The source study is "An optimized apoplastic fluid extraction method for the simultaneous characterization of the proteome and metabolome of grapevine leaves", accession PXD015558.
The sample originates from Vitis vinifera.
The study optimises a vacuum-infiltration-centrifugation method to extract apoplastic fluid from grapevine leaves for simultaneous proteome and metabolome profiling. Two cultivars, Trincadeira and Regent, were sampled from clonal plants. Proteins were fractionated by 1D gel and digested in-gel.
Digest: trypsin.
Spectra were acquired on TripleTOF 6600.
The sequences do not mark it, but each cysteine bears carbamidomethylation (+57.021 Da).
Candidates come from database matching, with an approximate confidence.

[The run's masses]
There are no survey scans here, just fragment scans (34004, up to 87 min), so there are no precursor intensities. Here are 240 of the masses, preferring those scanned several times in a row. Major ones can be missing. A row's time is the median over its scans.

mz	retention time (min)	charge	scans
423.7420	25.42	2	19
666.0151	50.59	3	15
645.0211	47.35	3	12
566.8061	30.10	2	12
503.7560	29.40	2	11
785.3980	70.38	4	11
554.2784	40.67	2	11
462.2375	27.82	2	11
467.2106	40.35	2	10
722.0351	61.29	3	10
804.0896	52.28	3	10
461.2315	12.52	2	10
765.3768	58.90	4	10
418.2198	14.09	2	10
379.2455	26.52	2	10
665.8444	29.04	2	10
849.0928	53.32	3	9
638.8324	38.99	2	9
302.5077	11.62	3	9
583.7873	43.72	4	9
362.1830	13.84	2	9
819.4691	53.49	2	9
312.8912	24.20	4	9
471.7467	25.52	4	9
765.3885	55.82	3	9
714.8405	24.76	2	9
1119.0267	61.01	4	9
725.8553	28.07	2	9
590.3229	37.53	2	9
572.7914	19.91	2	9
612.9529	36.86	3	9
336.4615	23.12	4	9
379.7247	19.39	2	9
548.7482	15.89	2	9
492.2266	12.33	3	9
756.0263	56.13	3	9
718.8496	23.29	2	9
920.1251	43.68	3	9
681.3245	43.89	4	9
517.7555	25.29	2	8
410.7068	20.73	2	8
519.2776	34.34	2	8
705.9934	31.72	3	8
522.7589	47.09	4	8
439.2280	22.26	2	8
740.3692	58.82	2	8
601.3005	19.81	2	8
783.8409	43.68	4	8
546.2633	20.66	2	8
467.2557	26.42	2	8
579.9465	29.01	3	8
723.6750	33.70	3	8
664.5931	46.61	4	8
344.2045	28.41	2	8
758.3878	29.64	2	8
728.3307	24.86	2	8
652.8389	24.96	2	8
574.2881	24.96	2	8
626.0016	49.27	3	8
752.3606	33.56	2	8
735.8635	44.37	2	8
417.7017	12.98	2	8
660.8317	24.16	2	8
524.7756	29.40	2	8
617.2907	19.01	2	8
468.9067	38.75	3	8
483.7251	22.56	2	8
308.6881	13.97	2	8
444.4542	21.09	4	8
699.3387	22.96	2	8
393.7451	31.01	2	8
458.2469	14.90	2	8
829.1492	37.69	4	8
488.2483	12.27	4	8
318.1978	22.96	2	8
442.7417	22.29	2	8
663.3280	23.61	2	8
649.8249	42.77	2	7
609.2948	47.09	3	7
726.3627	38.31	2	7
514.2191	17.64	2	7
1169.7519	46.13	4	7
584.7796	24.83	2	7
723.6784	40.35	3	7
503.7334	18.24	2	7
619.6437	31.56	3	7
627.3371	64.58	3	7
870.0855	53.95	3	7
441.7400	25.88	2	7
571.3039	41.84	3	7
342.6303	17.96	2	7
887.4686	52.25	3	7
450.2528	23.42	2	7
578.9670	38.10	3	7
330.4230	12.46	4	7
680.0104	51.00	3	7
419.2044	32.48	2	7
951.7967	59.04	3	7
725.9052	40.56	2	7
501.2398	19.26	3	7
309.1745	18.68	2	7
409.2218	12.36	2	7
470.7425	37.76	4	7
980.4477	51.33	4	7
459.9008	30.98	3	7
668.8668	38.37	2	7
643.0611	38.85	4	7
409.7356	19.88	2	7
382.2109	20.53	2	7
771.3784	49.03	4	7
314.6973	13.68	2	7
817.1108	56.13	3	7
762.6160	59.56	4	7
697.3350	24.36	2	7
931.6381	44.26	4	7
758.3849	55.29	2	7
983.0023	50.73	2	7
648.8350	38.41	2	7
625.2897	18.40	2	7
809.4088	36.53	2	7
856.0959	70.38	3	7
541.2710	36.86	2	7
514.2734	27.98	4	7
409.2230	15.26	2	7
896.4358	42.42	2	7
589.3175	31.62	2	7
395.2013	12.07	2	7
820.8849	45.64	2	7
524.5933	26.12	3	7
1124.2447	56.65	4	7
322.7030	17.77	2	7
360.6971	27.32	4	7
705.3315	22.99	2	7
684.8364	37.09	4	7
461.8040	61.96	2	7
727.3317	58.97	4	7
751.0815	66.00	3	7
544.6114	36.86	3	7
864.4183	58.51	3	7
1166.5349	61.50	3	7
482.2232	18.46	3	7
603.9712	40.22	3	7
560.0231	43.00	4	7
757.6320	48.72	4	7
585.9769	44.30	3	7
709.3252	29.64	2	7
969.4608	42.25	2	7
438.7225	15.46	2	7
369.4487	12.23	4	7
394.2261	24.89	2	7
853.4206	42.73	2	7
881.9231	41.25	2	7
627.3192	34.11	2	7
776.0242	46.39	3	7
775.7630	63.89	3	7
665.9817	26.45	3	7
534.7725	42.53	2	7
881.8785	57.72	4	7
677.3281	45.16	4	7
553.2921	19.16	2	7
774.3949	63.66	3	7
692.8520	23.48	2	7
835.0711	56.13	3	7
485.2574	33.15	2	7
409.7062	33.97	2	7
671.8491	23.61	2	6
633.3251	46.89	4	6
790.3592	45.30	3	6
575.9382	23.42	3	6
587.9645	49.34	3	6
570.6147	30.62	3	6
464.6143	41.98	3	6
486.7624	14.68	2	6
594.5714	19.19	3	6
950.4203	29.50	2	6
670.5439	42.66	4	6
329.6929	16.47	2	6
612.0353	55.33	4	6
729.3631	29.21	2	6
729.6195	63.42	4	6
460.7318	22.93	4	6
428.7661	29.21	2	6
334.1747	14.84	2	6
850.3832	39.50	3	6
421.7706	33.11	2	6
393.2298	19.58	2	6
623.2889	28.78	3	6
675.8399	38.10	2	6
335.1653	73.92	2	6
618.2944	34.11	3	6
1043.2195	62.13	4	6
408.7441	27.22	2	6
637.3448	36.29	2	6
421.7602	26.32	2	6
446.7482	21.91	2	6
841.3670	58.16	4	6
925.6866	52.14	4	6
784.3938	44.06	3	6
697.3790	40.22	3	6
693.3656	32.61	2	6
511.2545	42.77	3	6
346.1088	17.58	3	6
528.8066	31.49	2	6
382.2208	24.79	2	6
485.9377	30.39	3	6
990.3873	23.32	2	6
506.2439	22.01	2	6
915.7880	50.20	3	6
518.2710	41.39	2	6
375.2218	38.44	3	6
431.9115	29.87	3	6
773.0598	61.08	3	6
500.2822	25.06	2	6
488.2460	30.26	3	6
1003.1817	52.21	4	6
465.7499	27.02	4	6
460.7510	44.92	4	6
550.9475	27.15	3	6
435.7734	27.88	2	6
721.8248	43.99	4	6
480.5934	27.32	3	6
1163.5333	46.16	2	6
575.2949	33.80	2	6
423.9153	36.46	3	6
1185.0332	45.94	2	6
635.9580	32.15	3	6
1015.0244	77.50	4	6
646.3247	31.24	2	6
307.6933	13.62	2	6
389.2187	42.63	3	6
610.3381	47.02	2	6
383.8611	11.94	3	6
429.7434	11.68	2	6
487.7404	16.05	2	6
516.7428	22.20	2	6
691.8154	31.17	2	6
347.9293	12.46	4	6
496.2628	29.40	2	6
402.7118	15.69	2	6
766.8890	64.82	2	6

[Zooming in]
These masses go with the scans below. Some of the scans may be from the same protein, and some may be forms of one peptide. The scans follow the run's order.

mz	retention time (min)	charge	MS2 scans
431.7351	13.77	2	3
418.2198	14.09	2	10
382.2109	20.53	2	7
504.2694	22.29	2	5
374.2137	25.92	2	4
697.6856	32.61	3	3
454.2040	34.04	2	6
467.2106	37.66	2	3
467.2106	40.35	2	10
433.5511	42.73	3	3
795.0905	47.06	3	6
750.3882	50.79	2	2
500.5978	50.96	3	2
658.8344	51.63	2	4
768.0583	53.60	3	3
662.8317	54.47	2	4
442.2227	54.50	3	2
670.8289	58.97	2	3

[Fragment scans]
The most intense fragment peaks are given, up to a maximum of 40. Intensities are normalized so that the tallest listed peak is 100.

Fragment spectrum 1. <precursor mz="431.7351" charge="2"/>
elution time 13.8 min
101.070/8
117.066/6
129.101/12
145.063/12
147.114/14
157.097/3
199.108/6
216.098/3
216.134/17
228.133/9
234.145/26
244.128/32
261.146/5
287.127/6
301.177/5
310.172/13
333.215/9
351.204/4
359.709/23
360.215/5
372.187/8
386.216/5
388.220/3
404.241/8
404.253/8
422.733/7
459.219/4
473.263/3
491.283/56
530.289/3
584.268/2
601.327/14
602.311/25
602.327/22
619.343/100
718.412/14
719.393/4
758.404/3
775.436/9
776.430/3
Peak assignments: 147.114 (y1 +K) | 234.145 (y2 +S) | 333.215 (y3 +V) | 404.253 (y4 +A) | 491.283 (y5 +S) | 619.343 (y6 +Q) | 310.172 (y6++) | 718.412 (y7 +V) | 359.709 (y7++) | 775.436 (y8 +G) | 388.220 (y8++) | 145.063 (b2 +SG) | 244.128 (b3 +V) | 372.187 (b4 +Q) | 459.219 (b5 +S) | 129.101 (y1-H2O) | 601.327 (y6-H2O) | 602.311 (y6-NH3) | 758.404 (y8-NH3) | 117.066 (a2) | 216.134 (a3) | 422.733 (prec-H2O++) | 157.097 (int. GV) | 216.098 (int. QS) | 228.133 (int. VQ) | 101.070 (imm. Q) | 360.215 (y7++ isotope) | 776.430 (y8 isotope)
Rank 1: SGVQSAVSK
Reliability: 99%
Other contenders: none found
From: Peroxidase 4 (GSVIVT00023967001, A7NY33)

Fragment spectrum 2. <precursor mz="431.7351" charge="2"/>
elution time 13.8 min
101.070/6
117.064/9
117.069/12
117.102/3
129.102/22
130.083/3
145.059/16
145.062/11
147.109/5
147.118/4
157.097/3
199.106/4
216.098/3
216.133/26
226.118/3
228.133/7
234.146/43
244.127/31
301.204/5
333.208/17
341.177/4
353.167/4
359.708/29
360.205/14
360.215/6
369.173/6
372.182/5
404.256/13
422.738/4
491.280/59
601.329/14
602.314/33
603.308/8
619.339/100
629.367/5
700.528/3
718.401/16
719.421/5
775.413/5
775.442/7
The same precursor as scan 1 and at about the same time. Recurring here: that scan's y2, y3, y4, y5, y6, y7, y7++ and y8.
Peak assignments: 147.109 (y1 +K) | 234.146 (y2 +S) | 333.208 (y3 +V) | 404.256 (y4 +A) | 491.280 (y5 +S) | 619.339 (y6 +Q) | 718.401 (y7 +V) | 359.708 (y7++) | 775.442 (y8 +G) | 145.062 (b2 +SG) | 244.127 (b3 +V) | 372.182 (b4 +Q) | 129.102 (y1-H2O) | 130.083 (y1-NH3) | 601.329 (y6-H2O) | 602.314 (y6-NH3) | 226.118 (b3-H2O) | 117.064 (a2) | 216.133 (a3) | 422.738 (prec-H2O++) | 157.097 (int. GV) | 216.098 (int. QS) | 228.133 (int. VQ) | 101.070 (imm. Q) | 360.205 (y7++ isotope) | 360.215 (y7++ isotope) | 603.308 (y6-NH3 isotope)
Rank 1: SGVQSAVSK
Reliability: 99%
Other contenders: none found
From: Peroxidase 4 (GSVIVT00023967001, A7NY33)

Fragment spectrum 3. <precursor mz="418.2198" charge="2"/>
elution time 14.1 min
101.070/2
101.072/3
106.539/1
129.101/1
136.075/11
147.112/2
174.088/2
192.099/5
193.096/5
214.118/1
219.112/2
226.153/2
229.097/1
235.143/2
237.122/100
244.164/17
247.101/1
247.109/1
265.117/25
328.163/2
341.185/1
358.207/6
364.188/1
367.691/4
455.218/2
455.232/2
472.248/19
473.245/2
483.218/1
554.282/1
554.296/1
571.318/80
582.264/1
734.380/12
Peak assignments: 147.112 (y1 +K) | 244.164 (y2 +P) | 358.207 (y3 +N) | 472.248 (y4 +N) | 571.318 (y5 +V) | 734.380 (y6 +Y) | 367.691 (y6++) | 265.117 (b2 +TY) | 364.188 (b3 +V) | 129.101 (y1-H2O) | 226.153 (y2-H2O) | 455.218 (y4-NH3) | 554.296 (y5-NH3) | 247.109 (b2-H2O) | 237.122 (a2) | 214.118 (int. VN) | 229.097 (int. NN) | 328.163 (int. VNN) | 136.075 (imm. Y) | 473.245 (y4 isotope)
Rank 1: TYVNNPK
Reliability: 99%
Other contenders: none found
From: Peroxidase 4 (GSVIVT00023967001, A7NY33)

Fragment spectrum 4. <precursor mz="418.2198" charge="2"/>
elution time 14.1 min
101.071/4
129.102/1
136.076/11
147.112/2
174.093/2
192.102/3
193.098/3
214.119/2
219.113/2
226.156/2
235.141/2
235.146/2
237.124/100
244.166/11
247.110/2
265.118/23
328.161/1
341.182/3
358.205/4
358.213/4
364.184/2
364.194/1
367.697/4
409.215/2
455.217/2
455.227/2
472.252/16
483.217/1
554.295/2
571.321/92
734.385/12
The same precursor as scan 3 and at about the same time. Shared peaks include that scan's b3, y1, y2, y3, y4, y5, y6 and y6++.
Peak assignments: 147.112 (y1 +K) | 244.166 (y2 +P) | 358.205 (y3 +N) | 472.252 (y4 +N) | 571.321 (y5 +V) | 734.385 (y6 +Y) | 367.697 (y6++) | 265.118 (b2 +TY) | 364.184 (b3 +V) | 129.102 (y1-H2O) | 226.156 (y2-H2O) | 341.182 (y3-NH3) | 455.227 (y4-NH3) | 554.295 (y5-NH3) | 247.110 (b2-H2O) | 237.124 (a2) | 409.215 (prec-H2O++) | 214.119 (int. VN) | 328.161 (int. VNN) | 136.076 (imm. Y)
Rank 1: TYVNNPK
Reliability: 99%
Other contenders: none found
From: Peroxidase 4 (GSVIVT00023967001, A7NY33)

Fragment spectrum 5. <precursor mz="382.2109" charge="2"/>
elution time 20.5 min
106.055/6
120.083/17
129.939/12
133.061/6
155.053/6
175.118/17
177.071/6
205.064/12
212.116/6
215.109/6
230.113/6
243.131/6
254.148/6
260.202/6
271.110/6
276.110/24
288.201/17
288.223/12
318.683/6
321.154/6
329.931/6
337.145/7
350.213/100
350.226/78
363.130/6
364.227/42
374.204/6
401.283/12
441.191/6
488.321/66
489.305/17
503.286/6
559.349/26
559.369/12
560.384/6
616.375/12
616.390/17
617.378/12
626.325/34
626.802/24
Peak assignments: 175.118 (y1 +R) | 288.201 (y2 +L) | 401.283 (y3 +L) | 488.321 (y4 +S) | 559.349 (y5 +A) | 616.375 (y6 +G) | 205.064 (b2 +M(ox)G) | 276.110 (b3 +A) | 363.130 (b4 +S) | 177.071 (a2) | 350.213 (prec-CH4SO++)
Rank 1: M(ox)GASLLR
Reliability: 99%
Other contenders: none found
From: Peroxidase 4 (GSVIVT00023967001, A7NY33)

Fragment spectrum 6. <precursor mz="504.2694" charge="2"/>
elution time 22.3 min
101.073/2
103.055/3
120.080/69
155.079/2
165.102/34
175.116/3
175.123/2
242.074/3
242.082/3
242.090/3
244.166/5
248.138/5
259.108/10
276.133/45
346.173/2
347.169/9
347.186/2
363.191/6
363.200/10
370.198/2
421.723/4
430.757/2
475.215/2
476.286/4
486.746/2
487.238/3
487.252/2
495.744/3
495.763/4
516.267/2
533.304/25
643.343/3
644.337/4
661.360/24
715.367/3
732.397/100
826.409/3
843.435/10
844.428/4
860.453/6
Peak assignments: 175.116 (y1 +R) | 363.200 (y3 +ST) | 476.286 (y4 +L) | 533.304 (y5 +G) | 661.360 (y6 +Q) | 732.397 (y7 +A) | 860.453 (y8 +Q) | 276.133 (b2 +FQ) | 347.169 (b3 +A) | 346.173 (y3-NH3) | 516.267 (y5-NH3) | 643.343 (y6-H2O) | 644.337 (y6-NH3) | 843.435 (y8-NH3) | 421.723 (y8-H2O++) | 259.108 (b2-NH3) | 248.138 (a2) | 495.763 (prec-NH3++) | 101.073 (imm. Q) | 120.080 (imm. F) | 844.428 (y8-NH3 isotope)
Rank 1: FQAQGLSTR
Reliability: 99%
Other contenders: none found
From: Peroxidase 4 (GSVIVT00023967001, A7NY33)

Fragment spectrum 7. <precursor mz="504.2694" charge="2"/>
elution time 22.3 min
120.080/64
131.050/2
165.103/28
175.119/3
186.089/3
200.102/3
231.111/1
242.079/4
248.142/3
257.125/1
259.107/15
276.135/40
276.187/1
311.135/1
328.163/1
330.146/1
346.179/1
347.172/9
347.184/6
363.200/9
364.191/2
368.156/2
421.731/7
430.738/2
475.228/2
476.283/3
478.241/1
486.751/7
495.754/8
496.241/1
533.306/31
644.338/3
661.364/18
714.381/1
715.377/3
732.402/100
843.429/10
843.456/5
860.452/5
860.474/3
The same precursor as scan 6 and at about the same time. Recurring here: that scan's b3, y1, y3, y4, y5, y6, y7 and y8.
Peak assignments: 175.119 (y1 +R) | 363.200 (y3 +ST) | 476.283 (y4 +L) | 533.306 (y5 +G) | 661.364 (y6 +Q) | 732.402 (y7 +A) | 860.452 (y8 +Q) | 430.738 (y8++) | 276.135 (b2 +FQ) | 347.172 (b3 +A) | 475.228 (b4 +Q) | 644.338 (y6-NH3) | 715.377 (y7-NH3) | 843.429 (y8-NH3) | 421.731 (y8-H2O++) | 259.107 (b2-NH3) | 330.146 (b3-NH3) | 248.142 (a2) | 495.754 (prec-NH3++) | 186.089 (int. QG) | 200.102 (int. QA) | 257.125 (int. AQG) | 328.163 (int. QAQ) | 120.080 (imm. F)
Rank 1: FQAQGLSTR
Reliability: 99%
Other contenders: none found
From: Peroxidase 4 (GSVIVT00023967001, A7NY33)

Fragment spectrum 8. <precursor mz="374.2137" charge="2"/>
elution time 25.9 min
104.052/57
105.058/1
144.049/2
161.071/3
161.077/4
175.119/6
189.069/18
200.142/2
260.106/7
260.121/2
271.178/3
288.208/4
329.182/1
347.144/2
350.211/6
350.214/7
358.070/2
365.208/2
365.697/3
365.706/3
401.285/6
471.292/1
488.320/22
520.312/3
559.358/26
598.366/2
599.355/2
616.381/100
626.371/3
Compared with scan 5, the neutral mass is about 15.99 Da lighter. The peaks in common include scan 5's y1, y2, y3, y4, y5 and y6. Shifted by that mass: that scan's b2 to 189.069, b4 to 347.144.
Peak assignments: 175.119 (y1 +R) | 288.208 (y2 +L) | 401.285 (y3 +L) | 488.320 (y4 +S) | 559.358 (y5 +A) | 616.381 (y6 +G) | 189.069 (b2 +MG) | 260.106 (b3 +A) | 347.144 (b4 +S) | 271.178 (y2-NH3) | 471.292 (y4-NH3) | 598.366 (y6-H2O) | 599.355 (y6-NH3) | 161.077 (a2) | 365.208 (prec-H2O++) | 365.697 (prec-NH3++) | 329.182 (int. GASL) | 104.052 (imm. M) | 105.058 (imm. M isotope)
Rank 1: MGASLLR
Reliability: 99%
Other contenders: none found
From: Peroxidase 4 (GSVIVT00023967001, A7NY33)

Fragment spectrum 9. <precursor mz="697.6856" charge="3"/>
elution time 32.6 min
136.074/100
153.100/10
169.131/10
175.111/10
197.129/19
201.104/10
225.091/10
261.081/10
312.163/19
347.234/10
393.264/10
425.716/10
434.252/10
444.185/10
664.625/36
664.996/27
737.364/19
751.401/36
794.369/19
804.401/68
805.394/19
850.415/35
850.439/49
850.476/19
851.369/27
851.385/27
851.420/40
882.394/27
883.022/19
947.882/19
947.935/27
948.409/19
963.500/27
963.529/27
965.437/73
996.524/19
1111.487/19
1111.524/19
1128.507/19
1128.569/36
Peak assignments: 347.234 (y3 +TVK) | 434.252 (y4 +S) | 737.364 (y7 +STD) | 794.369 (y8 +G) | 851.420 (y9 +G) | 965.437 (y10 +N) | 1128.507 (y11 +Y) | 312.163 (b6++) | 751.401 (b7 +Q) | 850.439 (b8 +V) | 425.716 (b8++) | 963.529 (b9 +L) | 948.409 (y10-NH3) | 1111.487 (y11-NH3) | 153.100 (b2-H2O) | 136.074 (imm. Y)
Rank 1: GLLHSDQVLYNGGSTDSTVK
Reliability: 99%
Other contenders: none found
From: Peroxidase 4 (GSVIVT00023967001, A7NY33)

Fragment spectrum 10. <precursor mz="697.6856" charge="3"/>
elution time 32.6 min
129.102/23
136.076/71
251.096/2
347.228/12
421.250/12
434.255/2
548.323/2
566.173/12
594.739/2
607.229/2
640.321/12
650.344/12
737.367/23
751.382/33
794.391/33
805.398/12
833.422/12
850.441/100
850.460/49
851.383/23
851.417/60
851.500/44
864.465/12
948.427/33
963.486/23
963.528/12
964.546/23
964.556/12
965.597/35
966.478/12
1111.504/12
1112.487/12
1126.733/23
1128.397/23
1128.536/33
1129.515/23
The same precursor as scan 9 and at about the same time. The peaks in common include that scan's b8, b9, y3, y4, y7 and y9.
Peak assignments: 347.228 (y3 +TVK) | 434.255 (y4 +S) | 650.344 (y6 +TD) | 737.367 (y7 +S) | 794.391 (y8 +G) | 851.417 (y9 +G) | 1128.536 (y11 +YN) | 421.250 (b4) | 751.382 (b7 +SDQ) | 850.441 (b8 +V) | 963.528 (b9 +L) | 129.102 (y1-H2O) | 948.427 (y10-NH3) | 1111.504 (y11-NH3) | 833.422 (b8-NH3) | 640.321 (b12-H2O++) | 136.076 (imm. Y)
Rank 1: GLLHSDQVLYNGGSTDSTVK
Reliability: 99%
Other contenders: none found
From: Peroxidase 4 (GSVIVT00023967001, A7NY33)

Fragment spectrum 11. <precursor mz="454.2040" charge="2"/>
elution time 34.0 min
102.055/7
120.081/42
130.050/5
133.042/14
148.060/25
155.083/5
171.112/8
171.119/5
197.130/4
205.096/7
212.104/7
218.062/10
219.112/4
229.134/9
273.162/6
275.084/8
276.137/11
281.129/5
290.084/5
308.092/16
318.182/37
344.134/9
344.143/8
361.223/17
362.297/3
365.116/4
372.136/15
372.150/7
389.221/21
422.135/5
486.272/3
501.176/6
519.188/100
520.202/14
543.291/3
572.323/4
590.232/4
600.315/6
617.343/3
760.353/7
Peak assignments: 148.060 (y1 +E) | 308.092 (y2 +C) | 365.116 (y3 +G) | 422.135 (y4 +G) | 519.188 (y5 +P) | 590.232 (y6 +A) | 171.112 (b2 +IG) | 318.182 (b3 +F) | 389.221 (b4 +A) | 486.272 (b5 +P) | 543.291 (b6 +G) | 600.315 (b7 +G) | 760.353 (b8 +C) | 130.050 (y1-H2O) | 290.084 (y2-H2O) | 501.176 (y5-H2O) | 361.223 (a4) | 572.323 (a7) | 155.083 (int. PG) | 205.096 (int. GF) | 212.104 (int. PGG) | 218.062 (int. GC) | 219.112 (int. FA) | 275.084 (int. GGC) | 276.137 (int. GFA) | 372.136 (int. PGGC) | 102.055 (imm. E) | 120.081 (imm. F) | 133.042 (imm. C(cam))
Rank 1: IGFAPGGCE
Reliability: 99%
Other contenders: none found
From: Aspartyl protease family protein (VvCHDp000181_0, A0A438KEB6)

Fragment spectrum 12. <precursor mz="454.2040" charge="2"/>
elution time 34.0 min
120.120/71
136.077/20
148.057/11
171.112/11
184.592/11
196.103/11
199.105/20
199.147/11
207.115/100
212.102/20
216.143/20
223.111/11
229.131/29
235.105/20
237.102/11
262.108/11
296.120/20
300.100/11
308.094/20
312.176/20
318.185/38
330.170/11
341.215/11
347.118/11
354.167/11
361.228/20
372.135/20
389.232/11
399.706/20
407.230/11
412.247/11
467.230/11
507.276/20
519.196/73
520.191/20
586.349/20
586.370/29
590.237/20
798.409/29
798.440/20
Same precursor as scan 11 and at about the same time. The peaks in common include that scan's b2, b3, y1, y2, y5 and y6.
Peak assignments: 148.057 (y1 +E) | 308.094 (y2 +C) | 519.196 (y5 +PGG) | 590.237 (y6 +A) | 171.112 (b2 +IG) | 318.185 (b3 +F) | 389.232 (b4 +A) | 347.118 (y3-H2O) | 361.228 (a4) | 212.102 (int. PGG) | 372.135 (int. PGGC) | 520.191 (y5 isotope)
Rank 1: IGFAPGGCE
Reliability: 99%
Other contenders: none found
From: Aspartyl protease family protein (VvCHDp000181_0, A0A438KEB6)

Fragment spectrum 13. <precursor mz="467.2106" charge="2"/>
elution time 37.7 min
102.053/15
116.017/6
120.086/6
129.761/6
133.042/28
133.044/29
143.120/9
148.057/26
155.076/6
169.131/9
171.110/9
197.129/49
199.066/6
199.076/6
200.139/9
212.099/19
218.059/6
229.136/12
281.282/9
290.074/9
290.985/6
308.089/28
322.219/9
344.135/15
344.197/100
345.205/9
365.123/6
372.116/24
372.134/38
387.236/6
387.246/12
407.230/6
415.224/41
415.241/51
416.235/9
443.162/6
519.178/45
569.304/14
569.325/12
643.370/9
Relative to scan 11, the neutral mass is about 26.01 Da heavier. Shared peaks include scan 11's y1, y2, y3 and y5. Moved by the same mass: scan 11's b2 to 197.129, b3 to 344.197, b4 to 415.241, b6 to 569.304.
Peak assignments: 148.057 (y1 +E) | 308.089 (y2 +C) | 365.123 (y3 +G) | 519.178 (y5 +PG) | 197.129 (b2 +(+26)-IG) | 344.197 (b3 +F) | 415.241 (b4 +A) | 569.304 (b6 +PG) | 290.074 (y2-H2O) | 169.131 (a2) | 387.236 (a4) | 212.099 (int. PGG) | 218.059 (int. GC) | 372.134 (int. PGGC) | 102.053 (imm. E) | 133.042 (imm. C(cam)) | 345.205 (b3 isotope)
Rank 1: (+26)-IGFAPGGCE
Reliability: 90%
Other contenders: none found
From: Aspartyl protease family protein (VvCHDp000181_0, A0A438KEB6)

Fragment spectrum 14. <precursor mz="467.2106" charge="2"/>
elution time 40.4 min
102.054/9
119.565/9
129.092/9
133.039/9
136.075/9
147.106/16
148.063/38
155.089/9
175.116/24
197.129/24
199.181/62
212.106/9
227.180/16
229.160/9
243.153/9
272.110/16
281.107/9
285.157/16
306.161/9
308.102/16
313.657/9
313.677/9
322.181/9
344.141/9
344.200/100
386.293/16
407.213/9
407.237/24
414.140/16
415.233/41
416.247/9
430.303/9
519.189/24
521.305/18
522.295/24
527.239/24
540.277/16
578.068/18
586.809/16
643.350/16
Same precursor as scan 13, but 3 min later. Recurring here: scan 13's b2, b3, b4, y1 and y5.
Peak assignments: 148.063 (y1 +E) | 308.102 (y2 +C) | 519.189 (y5 +PGG) | 197.129 (b2 +(+26)-IG) | 344.200 (b3 +F) | 415.233 (b4 +A) | 212.106 (int. PGG) | 102.054 (imm. E)
Rank 1: (+26)-IGFAPGGCE
Reliability: 90%
Other contenders: none found
From: Aspartyl protease family protein (VvCHDp000181_0, A0A438KEB6)

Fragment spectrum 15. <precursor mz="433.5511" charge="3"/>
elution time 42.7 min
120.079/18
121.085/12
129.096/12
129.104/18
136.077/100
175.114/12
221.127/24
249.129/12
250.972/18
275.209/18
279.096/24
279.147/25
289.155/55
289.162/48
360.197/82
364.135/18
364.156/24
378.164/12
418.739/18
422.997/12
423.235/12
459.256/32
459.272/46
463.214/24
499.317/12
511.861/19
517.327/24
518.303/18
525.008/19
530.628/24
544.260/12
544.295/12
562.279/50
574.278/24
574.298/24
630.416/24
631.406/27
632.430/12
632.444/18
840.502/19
Peak assignments: 175.114 (y1 +R) | 289.162 (y3 +GG) | 360.197 (y4 +A) | 459.272 (y5 +V) | 574.298 (y6 +D) | 249.129 (b2 +TF) | 364.156 (b3 +D) | 463.214 (b4 +V) | 562.279 (b5 +V) | 279.147 (y6-NH3++) | 459.256 (y9-H2O++) | 544.260 (b5-H2O) | 221.127 (a2) | 279.096 (int. YD) | 378.164 (int. VYD) | 120.079 (imm. F) | 136.077 (imm. Y)
Rank 1: TFDVVYDVAGGR
Reliability: 99%
Other contenders: none found
From: Aspartyl protease family protein (VvCHDp000181_0, A0A438KEB6)

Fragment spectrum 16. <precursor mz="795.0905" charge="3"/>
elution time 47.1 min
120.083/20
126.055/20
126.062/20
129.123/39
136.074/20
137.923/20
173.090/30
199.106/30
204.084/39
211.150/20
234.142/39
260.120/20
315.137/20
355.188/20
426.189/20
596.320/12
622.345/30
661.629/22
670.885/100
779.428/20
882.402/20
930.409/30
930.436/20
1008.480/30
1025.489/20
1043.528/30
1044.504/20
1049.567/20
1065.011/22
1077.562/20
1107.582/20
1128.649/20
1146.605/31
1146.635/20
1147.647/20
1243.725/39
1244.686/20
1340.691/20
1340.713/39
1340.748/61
Peak assignments: 234.142 (y2 +SK) | 1049.567 (y10) | 1146.635 (y11 +P) | 1243.725 (y12 +P) | 622.345 (y12++) | 1340.748 (y13 +P) | 670.885 (y13++) | 173.090 (b2 +TA) | 260.120 (b3 +S) | 930.436 (b10) | 1043.528 (b11 +I) | 1128.649 (y11-H2O) | 355.188 (b4-H2O) | 1025.489 (b11-H2O) | 199.106 (int. PT) | 1147.647 (y11 isotope)
Rank 1: TASLSGANNNIPPPTSSLSNLISK
Reliability: 90%
Other contenders: none found
From: Peroxidase 4 (GSVIVT00023967001, A7NY33)

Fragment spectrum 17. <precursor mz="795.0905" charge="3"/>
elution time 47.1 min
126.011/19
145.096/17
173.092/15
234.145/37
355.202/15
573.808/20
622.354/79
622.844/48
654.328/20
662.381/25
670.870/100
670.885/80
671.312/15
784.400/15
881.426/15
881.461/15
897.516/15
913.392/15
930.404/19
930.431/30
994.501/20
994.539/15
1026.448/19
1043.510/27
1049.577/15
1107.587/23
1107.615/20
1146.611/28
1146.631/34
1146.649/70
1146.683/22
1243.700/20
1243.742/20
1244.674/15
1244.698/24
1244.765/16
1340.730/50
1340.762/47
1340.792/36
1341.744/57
Same precursor as scan 16 and at about the same time. Recurring here: that scan's b11, y2, y10, y11, y12, y12++, y13 and y13++.
Peak assignments: 234.145 (y2 +SK) | 1049.577 (y10) | 1146.631 (y11 +P) | 573.808 (y11++) | 1243.700 (y12 +P) | 622.354 (y12++) | 1340.730 (y13 +P) | 670.870 (y13++) | 173.092 (b2 +TA) | 930.431 (b10) | 1043.510 (b11 +I) | 662.381 (y13-NH3++) | 355.202 (b4-H2O) | 913.392 (b10-NH3) | 145.096 (a2) | 1244.698 (y12 isotope) | 1341.744 (y13 isotope)
Rank 1: TASLSGANNNIPPPTSSLSNLISK
Reliability: 90%
Other contenders: none found
From: Peroxidase 4 (GSVIVT00023967001, A7NY33)

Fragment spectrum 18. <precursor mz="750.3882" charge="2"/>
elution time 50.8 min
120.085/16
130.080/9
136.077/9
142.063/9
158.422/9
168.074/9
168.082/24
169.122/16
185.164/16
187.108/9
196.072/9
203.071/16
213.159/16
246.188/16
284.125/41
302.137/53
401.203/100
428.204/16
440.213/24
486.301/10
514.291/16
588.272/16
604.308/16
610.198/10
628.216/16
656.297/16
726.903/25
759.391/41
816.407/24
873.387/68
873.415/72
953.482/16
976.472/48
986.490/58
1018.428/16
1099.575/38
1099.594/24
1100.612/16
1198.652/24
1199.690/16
Peak assignments: 246.188 (y2 +VK) | 759.391 (y6) | 816.407 (y7 +G) | 873.415 (y8 +G) | 986.490 (y9 +L) | 1099.575 (y10 +I) | 1198.652 (y11 +V) | 203.071 (b2 +DS) | 302.137 (b3 +V) | 401.203 (b4 +V) | 514.291 (b5 +I) | 953.482 (b10) | 428.204 (y8-H2O++) | 284.125 (b3-H2O) | 486.301 (a5) | 185.164 (int. VI-CO) | 187.108 (int. SV) | 213.159 (int. VI)
Rank 1: DSVVILGGPDWDVK
Reliability: 99%
Other contenders: none found
From: Peroxidase 4 (GSVIVT00023967001, A7NY33)

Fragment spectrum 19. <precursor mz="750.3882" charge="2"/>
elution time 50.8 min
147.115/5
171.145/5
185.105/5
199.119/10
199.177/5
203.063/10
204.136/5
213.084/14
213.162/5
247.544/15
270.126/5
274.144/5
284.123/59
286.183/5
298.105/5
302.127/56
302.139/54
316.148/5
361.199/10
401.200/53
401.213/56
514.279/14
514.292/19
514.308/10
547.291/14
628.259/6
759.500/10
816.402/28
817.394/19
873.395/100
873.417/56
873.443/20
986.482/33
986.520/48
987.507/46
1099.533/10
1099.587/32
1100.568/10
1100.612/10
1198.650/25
The same precursor as scan 18 and at about the same time. The peaks in common include scan 18's b3, b4, b5, y7, y8, y9, y10 and y11.
Peak assignments: 147.115 (y1 +K) | 361.199 (y3 +DV) | 547.291 (y4 +W) | 816.402 (y7 +GPD) | 873.417 (y8 +G) | 986.482 (y9 +L) | 1099.587 (y10 +I) | 1198.650 (y11 +V) | 203.063 (b2 +DS) | 302.139 (b3 +V) | 401.200 (b4 +V) | 514.292 (b5 +I) | 284.123 (b3-H2O) | 274.144 (a3) | 213.162 (int. VI) | 286.183 (int. SVV) | 817.394 (y7 isotope)
Rank 1: DSVVILGGPDWDVK
Reliability: 99%
Other contenders: none found
From: Peroxidase 4 (GSVIVT00023967001, A7NY33)

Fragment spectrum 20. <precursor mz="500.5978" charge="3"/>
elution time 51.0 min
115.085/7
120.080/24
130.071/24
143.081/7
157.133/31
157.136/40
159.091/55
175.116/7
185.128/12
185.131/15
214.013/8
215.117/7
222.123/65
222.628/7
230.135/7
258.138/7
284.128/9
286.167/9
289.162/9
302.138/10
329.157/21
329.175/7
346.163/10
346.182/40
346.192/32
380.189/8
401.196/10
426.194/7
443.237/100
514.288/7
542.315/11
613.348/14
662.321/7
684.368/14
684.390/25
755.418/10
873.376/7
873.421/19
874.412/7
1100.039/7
The same neutral mass as scan 18, at another charge and at about the same time. Recurring here: scan 18's b3, b4, b5 and y8.
Peak assignments: 662.321 (y5) | 380.189 (y6++ +P) | 873.421 (y8 +GG) | 302.138 (b3 +DSV) | 401.196 (b4 +V) | 514.288 (b5 +I) | 684.390 (b7 +LG) | 115.085 (y2-NH3++) | 684.368 (y13-NH3++) | 284.128 (b3-H2O) | 159.091 (imm. W) | 874.412 (y8 isotope)
Rank 1: DSVVILGGPDWDVK
Reliability: 99%
Other contenders: none found
From: Peroxidase 4 (GSVIVT00023967001, A7NY33)

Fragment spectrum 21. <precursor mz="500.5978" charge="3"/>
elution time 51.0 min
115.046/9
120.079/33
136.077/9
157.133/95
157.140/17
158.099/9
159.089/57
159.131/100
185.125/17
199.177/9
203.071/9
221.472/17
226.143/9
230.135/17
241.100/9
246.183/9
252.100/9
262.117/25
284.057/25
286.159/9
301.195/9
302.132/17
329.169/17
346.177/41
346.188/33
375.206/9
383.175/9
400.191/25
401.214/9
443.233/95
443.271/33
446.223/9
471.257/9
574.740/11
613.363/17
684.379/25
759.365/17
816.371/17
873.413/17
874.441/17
Same precursor as scan 20 and at about the same time. Recurring here: scan 20's b3, b7 and y8.
Peak assignments: 246.183 (y2 +VK) | 759.365 (y6) | 816.371 (y7 +G) | 873.413 (y8 +G) | 203.071 (b2 +DS) | 302.132 (b3 +V) | 401.214 (b4 +V) | 684.379 (b7 +ILG) | 400.191 (y7-NH3++) | 159.089 (imm. W)
Rank 1: DSVVILGGPDWDVK
Reliability: 99%
Other contenders: none found
From: Peroxidase 4 (GSVIVT00023967001, A7NY33)

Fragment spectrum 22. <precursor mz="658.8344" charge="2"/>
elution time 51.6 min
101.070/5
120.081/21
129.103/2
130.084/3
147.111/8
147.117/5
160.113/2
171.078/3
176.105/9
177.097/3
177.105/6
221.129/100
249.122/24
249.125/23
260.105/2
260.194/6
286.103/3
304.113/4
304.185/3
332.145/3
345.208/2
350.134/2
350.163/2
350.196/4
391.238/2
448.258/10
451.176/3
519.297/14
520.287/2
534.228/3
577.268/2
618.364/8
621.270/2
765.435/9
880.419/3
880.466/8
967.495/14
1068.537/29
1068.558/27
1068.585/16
Peak assignments: 147.111 (y1 +K) | 260.194 (y2 +I) | 391.238 (y3 +M) | 448.258 (y4 +G) | 519.297 (y5 +A) | 618.364 (y6 +V) | 765.435 (y7 +F) | 880.466 (y8 +D) | 967.495 (y9 +S) | 1068.537 (y10 +T) | 249.122 (b2 +TF) | 350.163 (b3 +T) | 129.103 (y1-H2O) | 130.084 (y1-NH3) | 534.228 (b5-H2O) | 221.129 (a2) | 260.105 (int. AGM) | 286.103 (int. TSD-H2O) | 304.113 (int. TSD) | 350.134 (int. SDF) | 451.176 (int. FTSD) | 120.081 (imm. F)
Rank 1: TFTSDFVAGMIK
Reliability: 99%
Other contenders: none found
From: Peroxidase 4 (GSVIVT00023967001, A7NY33)

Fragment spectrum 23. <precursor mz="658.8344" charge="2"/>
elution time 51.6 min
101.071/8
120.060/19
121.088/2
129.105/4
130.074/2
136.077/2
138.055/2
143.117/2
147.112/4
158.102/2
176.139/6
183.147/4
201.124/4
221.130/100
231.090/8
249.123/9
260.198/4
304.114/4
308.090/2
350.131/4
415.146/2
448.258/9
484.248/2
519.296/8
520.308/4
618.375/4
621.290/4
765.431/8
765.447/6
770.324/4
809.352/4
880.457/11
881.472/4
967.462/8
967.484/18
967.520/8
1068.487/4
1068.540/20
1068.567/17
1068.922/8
The same precursor as scan 22 and at about the same time. Shared peaks include scan 22's y1, y2, y4, y5, y7, y8, y9 and y10.
Peak assignments: 147.112 (y1 +K) | 260.198 (y2 +I) | 448.258 (y4 +GM) | 519.296 (y5 +A) | 765.431 (y7 +FV) | 880.457 (y8 +D) | 967.484 (y9 +S) | 484.248 (y9++) | 1068.540 (y10 +T) | 249.123 (b2 +TF) | 129.105 (y1-H2O) | 221.130 (a2) | 304.114 (int. TSD) | 350.131 (int. SDF) | 520.308 (y5 isotope) | 881.472 (y8 isotope)
Rank 1: TFTSDFVAGMIK
Reliability: 99%
Other contenders: none found
From: Peroxidase 4 (GSVIVT00023967001, A7NY33)

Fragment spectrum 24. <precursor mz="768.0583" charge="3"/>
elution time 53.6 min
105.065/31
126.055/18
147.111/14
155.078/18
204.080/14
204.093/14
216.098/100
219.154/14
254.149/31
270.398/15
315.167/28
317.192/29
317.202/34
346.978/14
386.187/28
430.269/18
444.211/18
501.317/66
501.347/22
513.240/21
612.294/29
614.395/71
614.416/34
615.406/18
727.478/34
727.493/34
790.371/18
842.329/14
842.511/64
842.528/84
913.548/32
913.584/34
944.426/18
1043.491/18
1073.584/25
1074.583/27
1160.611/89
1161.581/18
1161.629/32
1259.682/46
Peak assignments: 317.192 (y3 +AAR) | 430.269 (y4 +I) | 501.317 (y5 +A) | 614.395 (y6 +I) | 727.478 (y7 +I) | 842.511 (y8 +D) | 913.548 (y9 +A) | 1073.584 (y10 +C) | 1160.611 (y11 +S) | 1259.682 (y12 +V) | 216.098 (b2 +SQ) | 315.167 (b3 +V) | 444.211 (b4 +E) | 944.426 (b9) | 1043.491 (b10 +V) | 513.240 (b5-H2O) | 612.294 (b6-H2O) | 155.078 (int. PG) | 254.149 (int. PGV) | 615.406 (y6 isotope) | 1074.583 (y10 isotope) | 1161.629 (y11 isotope)
Rank 1: SQVESVCPGVVSCADIIAIAAR
Reliability: 99%
Other contenders: none found
From: Peroxidase 4 (GSVIVT00023967001, A7NY33)

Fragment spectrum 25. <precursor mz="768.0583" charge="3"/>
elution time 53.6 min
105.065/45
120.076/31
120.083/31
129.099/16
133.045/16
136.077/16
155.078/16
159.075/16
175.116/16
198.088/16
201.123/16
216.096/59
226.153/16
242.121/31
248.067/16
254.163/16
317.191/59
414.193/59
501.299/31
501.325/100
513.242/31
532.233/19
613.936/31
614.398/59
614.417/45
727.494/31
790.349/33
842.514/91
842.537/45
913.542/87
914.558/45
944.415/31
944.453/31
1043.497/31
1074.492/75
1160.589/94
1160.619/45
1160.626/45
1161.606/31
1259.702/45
The same precursor as scan 24 and at about the same time. Shared peaks include scan 24's y3, y5, y6, y7, y8, y9, y11 and y12.
Peak assignments: 175.116 (y1 +R) | 317.191 (y3 +AA) | 501.325 (y5 +AI) | 614.398 (y6 +I) | 727.494 (y7 +I) | 842.514 (y8 +D) | 913.542 (y9 +A) | 1160.619 (y11 +SC) | 1259.702 (y12 +V) | 216.096 (b2 +SQ) | 790.349 (b7) | 944.415 (b9 +PG) | 1043.497 (b10 +V) | 198.088 (b2-H2O) | 513.242 (b5-H2O) | 248.067 (int. SC) | 133.045 (imm. C(cam)) | 914.558 (y9 isotope) | 1161.606 (y11 isotope)
Rank 1: SQVESVCPGVVSCADIIAIAAR
Reliability: 90%
Other contenders: TQLEASCPGVVSCADILALAAR, 10%
Another sequence also explains some of the peaks.
From: Peroxidase 4 (GSVIVT00023967001, A7NY33)

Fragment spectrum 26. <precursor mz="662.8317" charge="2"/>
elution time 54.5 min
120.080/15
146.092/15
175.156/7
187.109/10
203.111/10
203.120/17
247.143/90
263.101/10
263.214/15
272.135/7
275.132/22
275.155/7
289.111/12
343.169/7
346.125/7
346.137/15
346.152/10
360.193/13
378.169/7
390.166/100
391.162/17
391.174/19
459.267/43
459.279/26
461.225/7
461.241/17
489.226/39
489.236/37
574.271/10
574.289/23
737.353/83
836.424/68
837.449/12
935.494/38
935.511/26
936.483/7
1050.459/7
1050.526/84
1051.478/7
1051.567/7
Against scan 15, this peptide measures about 26.02 Da heavier. Shared peaks include scan 15's y4, y5 and y6. Shifted by that mass: that scan's b3 to 390.166, b4 to 489.236.
Peak assignments: 360.193 (y4) | 459.267 (y5 +V) | 574.289 (y6 +D) | 737.353 (y7 +Y) | 836.424 (y8 +V) | 935.494 (y9 +V) | 1050.526 (y10 +D) | 275.132 (b2 +(+26)-TF) | 390.166 (b3 +D) | 489.236 (b4 +V) | 272.135 (y3-NH3) | 343.169 (y4-NH3) | 247.143 (a2) | 461.241 (a4) | 263.101 (int. FD) | 378.169 (int. VYD) | 120.080 (imm. F) | 391.174 (b3 isotope) | 936.483 (y9 isotope)
Rank 1: (+26)-TFDVVYDVAGGR
Reliability: 85%
Other contenders: none found
From: Aspartyl protease family protein (VvCHDp000181_0, A0A438KEB6)

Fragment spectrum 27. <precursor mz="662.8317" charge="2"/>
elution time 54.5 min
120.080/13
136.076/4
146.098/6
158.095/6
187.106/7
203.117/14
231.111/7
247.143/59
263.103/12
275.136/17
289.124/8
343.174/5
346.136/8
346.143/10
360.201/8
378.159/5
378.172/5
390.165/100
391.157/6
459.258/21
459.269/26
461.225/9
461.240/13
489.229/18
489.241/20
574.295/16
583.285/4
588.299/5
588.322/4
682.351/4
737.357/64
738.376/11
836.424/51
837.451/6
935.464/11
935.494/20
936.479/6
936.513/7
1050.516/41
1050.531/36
Same precursor as scan 26 and at about the same time. Recurring here: scan 26's b4, y4, y5, y6, y7, y8, y9 and y10.
Peak assignments: 360.201 (y4) | 459.269 (y5 +V) | 574.295 (y6 +D) | 737.357 (y7 +Y) | 836.424 (y8 +V) | 935.494 (y9 +V) | 1050.516 (y10 +D) | 275.136 (b2 +(+26)-TF) | 390.165 (b3 +D) | 489.229 (b4 +V) | 588.299 (b5 +V) | 158.095 (y1-NH3) | 343.174 (y4-NH3) | 247.143 (a2) | 461.240 (a4) | 263.103 (int. FD) | 378.172 (int. VYD) | 120.080 (imm. F) | 136.076 (imm. Y) | 936.513 (y9 isotope)
Rank 1: (+26)-TFDVVYDVAGGR
Reliability: 80%
Other contenders: none found
From: Aspartyl protease family protein (VvCHDp000181_0, A0A438KEB6), if the peptide is right

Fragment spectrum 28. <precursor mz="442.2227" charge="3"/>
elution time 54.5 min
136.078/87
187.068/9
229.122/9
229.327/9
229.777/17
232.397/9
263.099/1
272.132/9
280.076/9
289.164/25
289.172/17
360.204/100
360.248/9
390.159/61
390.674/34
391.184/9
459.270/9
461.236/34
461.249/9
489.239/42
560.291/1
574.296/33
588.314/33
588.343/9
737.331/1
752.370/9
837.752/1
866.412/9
The same neutral mass as scan 26, in a different charge state and at about the same time. The peaks in common include scan 26's b3, b4, y5 and y6.
Peak assignments: 289.164 (y3 +GGR) | 360.204 (y4 +A) | 459.270 (y5 +V) | 574.296 (y6 +D) | 390.159 (b3 +(+26)-TFD) | 489.239 (b4 +V) | 588.314 (b5 +V) | 866.412 (b7 +YD) | 272.132 (y3-NH3) | 461.249 (a4) | 136.078 (imm. Y)
Rank 1: (+26)-TFDVVYDVAGGR
Reliability: 90%
Other contenders: none found
From: Aspartyl protease family protein (VvCHDp000181_0, A0A438KEB6)

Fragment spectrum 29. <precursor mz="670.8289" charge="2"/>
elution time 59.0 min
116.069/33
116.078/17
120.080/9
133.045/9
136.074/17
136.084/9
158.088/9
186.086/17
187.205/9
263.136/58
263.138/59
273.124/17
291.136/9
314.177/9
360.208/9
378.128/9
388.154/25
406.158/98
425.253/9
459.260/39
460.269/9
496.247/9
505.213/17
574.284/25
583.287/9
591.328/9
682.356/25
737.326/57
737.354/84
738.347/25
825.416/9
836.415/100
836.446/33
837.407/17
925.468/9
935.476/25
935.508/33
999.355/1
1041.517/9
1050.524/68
Against scan 15, this peptide measures about 42.01 Da heavier. Recurring here: that scan's y5 and y6. Shifted by that mass: that scan's b2 to 291.136, b3 to 406.158, b4 to 505.213.
Peak assignments: 360.208 (y4) | 459.260 (y5 +V) | 574.284 (y6 +D) | 737.354 (y7 +Y) | 836.415 (y8 +V) | 935.508 (y9 +V) | 1050.524 (y10 +D) | 291.136 (b2 +(ac)-TF) | 406.158 (b3 +D) | 505.213 (b4 +V) | 158.088 (y1-NH3) | 273.124 (b2-H2O) | 388.154 (b3-H2O) | 116.069 (a1) | 263.138 (a2) | 186.086 (int. AGG) | 120.080 (imm. F) | 136.074 (imm. Y) | 460.269 (y5 isotope) | 738.347 (y7 isotope) | 837.407 (y8 isotope)
Rank 1: (ac)-TFDVVYDVAGGR
Reliability: 80%
Other contenders: none found
From: Aspartyl protease family protein (VvCHDp000181_0, A0A438KEB6), if the peptide is right

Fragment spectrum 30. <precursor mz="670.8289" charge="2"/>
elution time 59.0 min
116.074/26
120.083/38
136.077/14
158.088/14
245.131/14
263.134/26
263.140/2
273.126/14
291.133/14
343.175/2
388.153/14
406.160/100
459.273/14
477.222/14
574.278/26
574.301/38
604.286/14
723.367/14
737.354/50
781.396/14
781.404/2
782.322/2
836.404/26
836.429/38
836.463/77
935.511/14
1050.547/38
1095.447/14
Relative to scan 15, this peptide measures about 42.01 Da heavier. Recurring here: that scan's y5 and y6. Shifted by that mass: scan 15's b2 to 291.133, b3 to 406.160, b5 to 604.286.
Peak assignments: 459.273 (y5) | 574.301 (y6 +D) | 737.354 (y7 +Y) | 836.429 (y8 +V) | 935.511 (y9 +V) | 1050.547 (y10 +D) | 291.133 (b2 +(ac)-TF) | 406.160 (b3 +D) | 604.286 (b5 +VV) | 158.088 (y1-NH3) | 343.175 (y4-NH3) | 273.126 (b2-H2O) | 388.153 (b3-H2O) | 116.074 (a1) | 263.140 (a2) | 120.083 (imm. F) | 136.077 (imm. Y)
Rank 1: (ac)-TFDVVYDVAGGR
Reliability: 70%
Other contenders: none found
From: Aspartyl protease family protein (VvCHDp000181_0, A0A438KEB6), if the peptide is right

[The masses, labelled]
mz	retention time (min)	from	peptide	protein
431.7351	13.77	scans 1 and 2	SGVQSAVSK	GSVIVT00023967001
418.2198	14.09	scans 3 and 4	TYVNNPK	GSVIVT00023967001
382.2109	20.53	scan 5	M(ox)GASLLR	GSVIVT00023967001
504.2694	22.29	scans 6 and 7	FQAQGLSTR	GSVIVT00023967001
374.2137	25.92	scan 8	MGASLLR	GSVIVT00023967001
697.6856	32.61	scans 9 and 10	GLLHSDQVLYNGGSTDSTVK	GSVIVT00023967001
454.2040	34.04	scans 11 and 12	IGFAPGGCE	Aspartyl protease family protein (A0A438KEB6)
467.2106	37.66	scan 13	(+26)-IGFAPGGCE	Aspartyl protease family protein (A0A438KEB6)
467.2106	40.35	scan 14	(+26)-IGFAPGGCE	Aspartyl protease family protein (A0A438KEB6)
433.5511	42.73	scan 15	TFDVVYDVAGGR	Aspartyl protease family protein (A0A438KEB6)
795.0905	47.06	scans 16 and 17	TASLSGANNNIPPPTSSLSNLISK	GSVIVT00023967001
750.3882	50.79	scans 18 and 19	DSVVILGGPDWDVK	GSVIVT00023967001
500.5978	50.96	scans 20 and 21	DSVVILGGPDWDVK	GSVIVT00023967001
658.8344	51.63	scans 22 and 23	TFTSDFVAGMIK	GSVIVT00023967001
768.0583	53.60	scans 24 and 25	SQVESVCPGVVSCADIIAIAAR	GSVIVT00023967001
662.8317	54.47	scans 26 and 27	(+26)-TFDVVYDVAGGR	Aspartyl protease family protein (A0A438KEB6)
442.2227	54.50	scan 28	(+26)-TFDVVYDVAGGR	Aspartyl protease family protein (A0A438KEB6)
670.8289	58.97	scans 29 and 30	(ac)-TFDVVYDVAGGR (uncertain)	Aspartyl protease family protein (A0A438KEB6), if the peptide is right

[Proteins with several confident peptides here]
- Scans 1, 2, 3, 4, 5, 6, 7, 8, 9, 10, 16, 17, 18, 19, 20, 21, 22, 23, 24 and 25: 9 peptides of Peroxidase 4 (GSVIVT00023967001, A7NY33). These scans cover residues 45-53, 57-63, 110-145, 153-185 and 261-299 of its 321 residues.
- Scans 11, 12, 13, 14, 15, 26 and 28: 2 peptides of Aspartyl protease family protein (VvCHDp000181_0, A0A438KEB6). These scans cover residues 369-389 of its 389 residues. Scans 27, 29 and 30 may belong here too.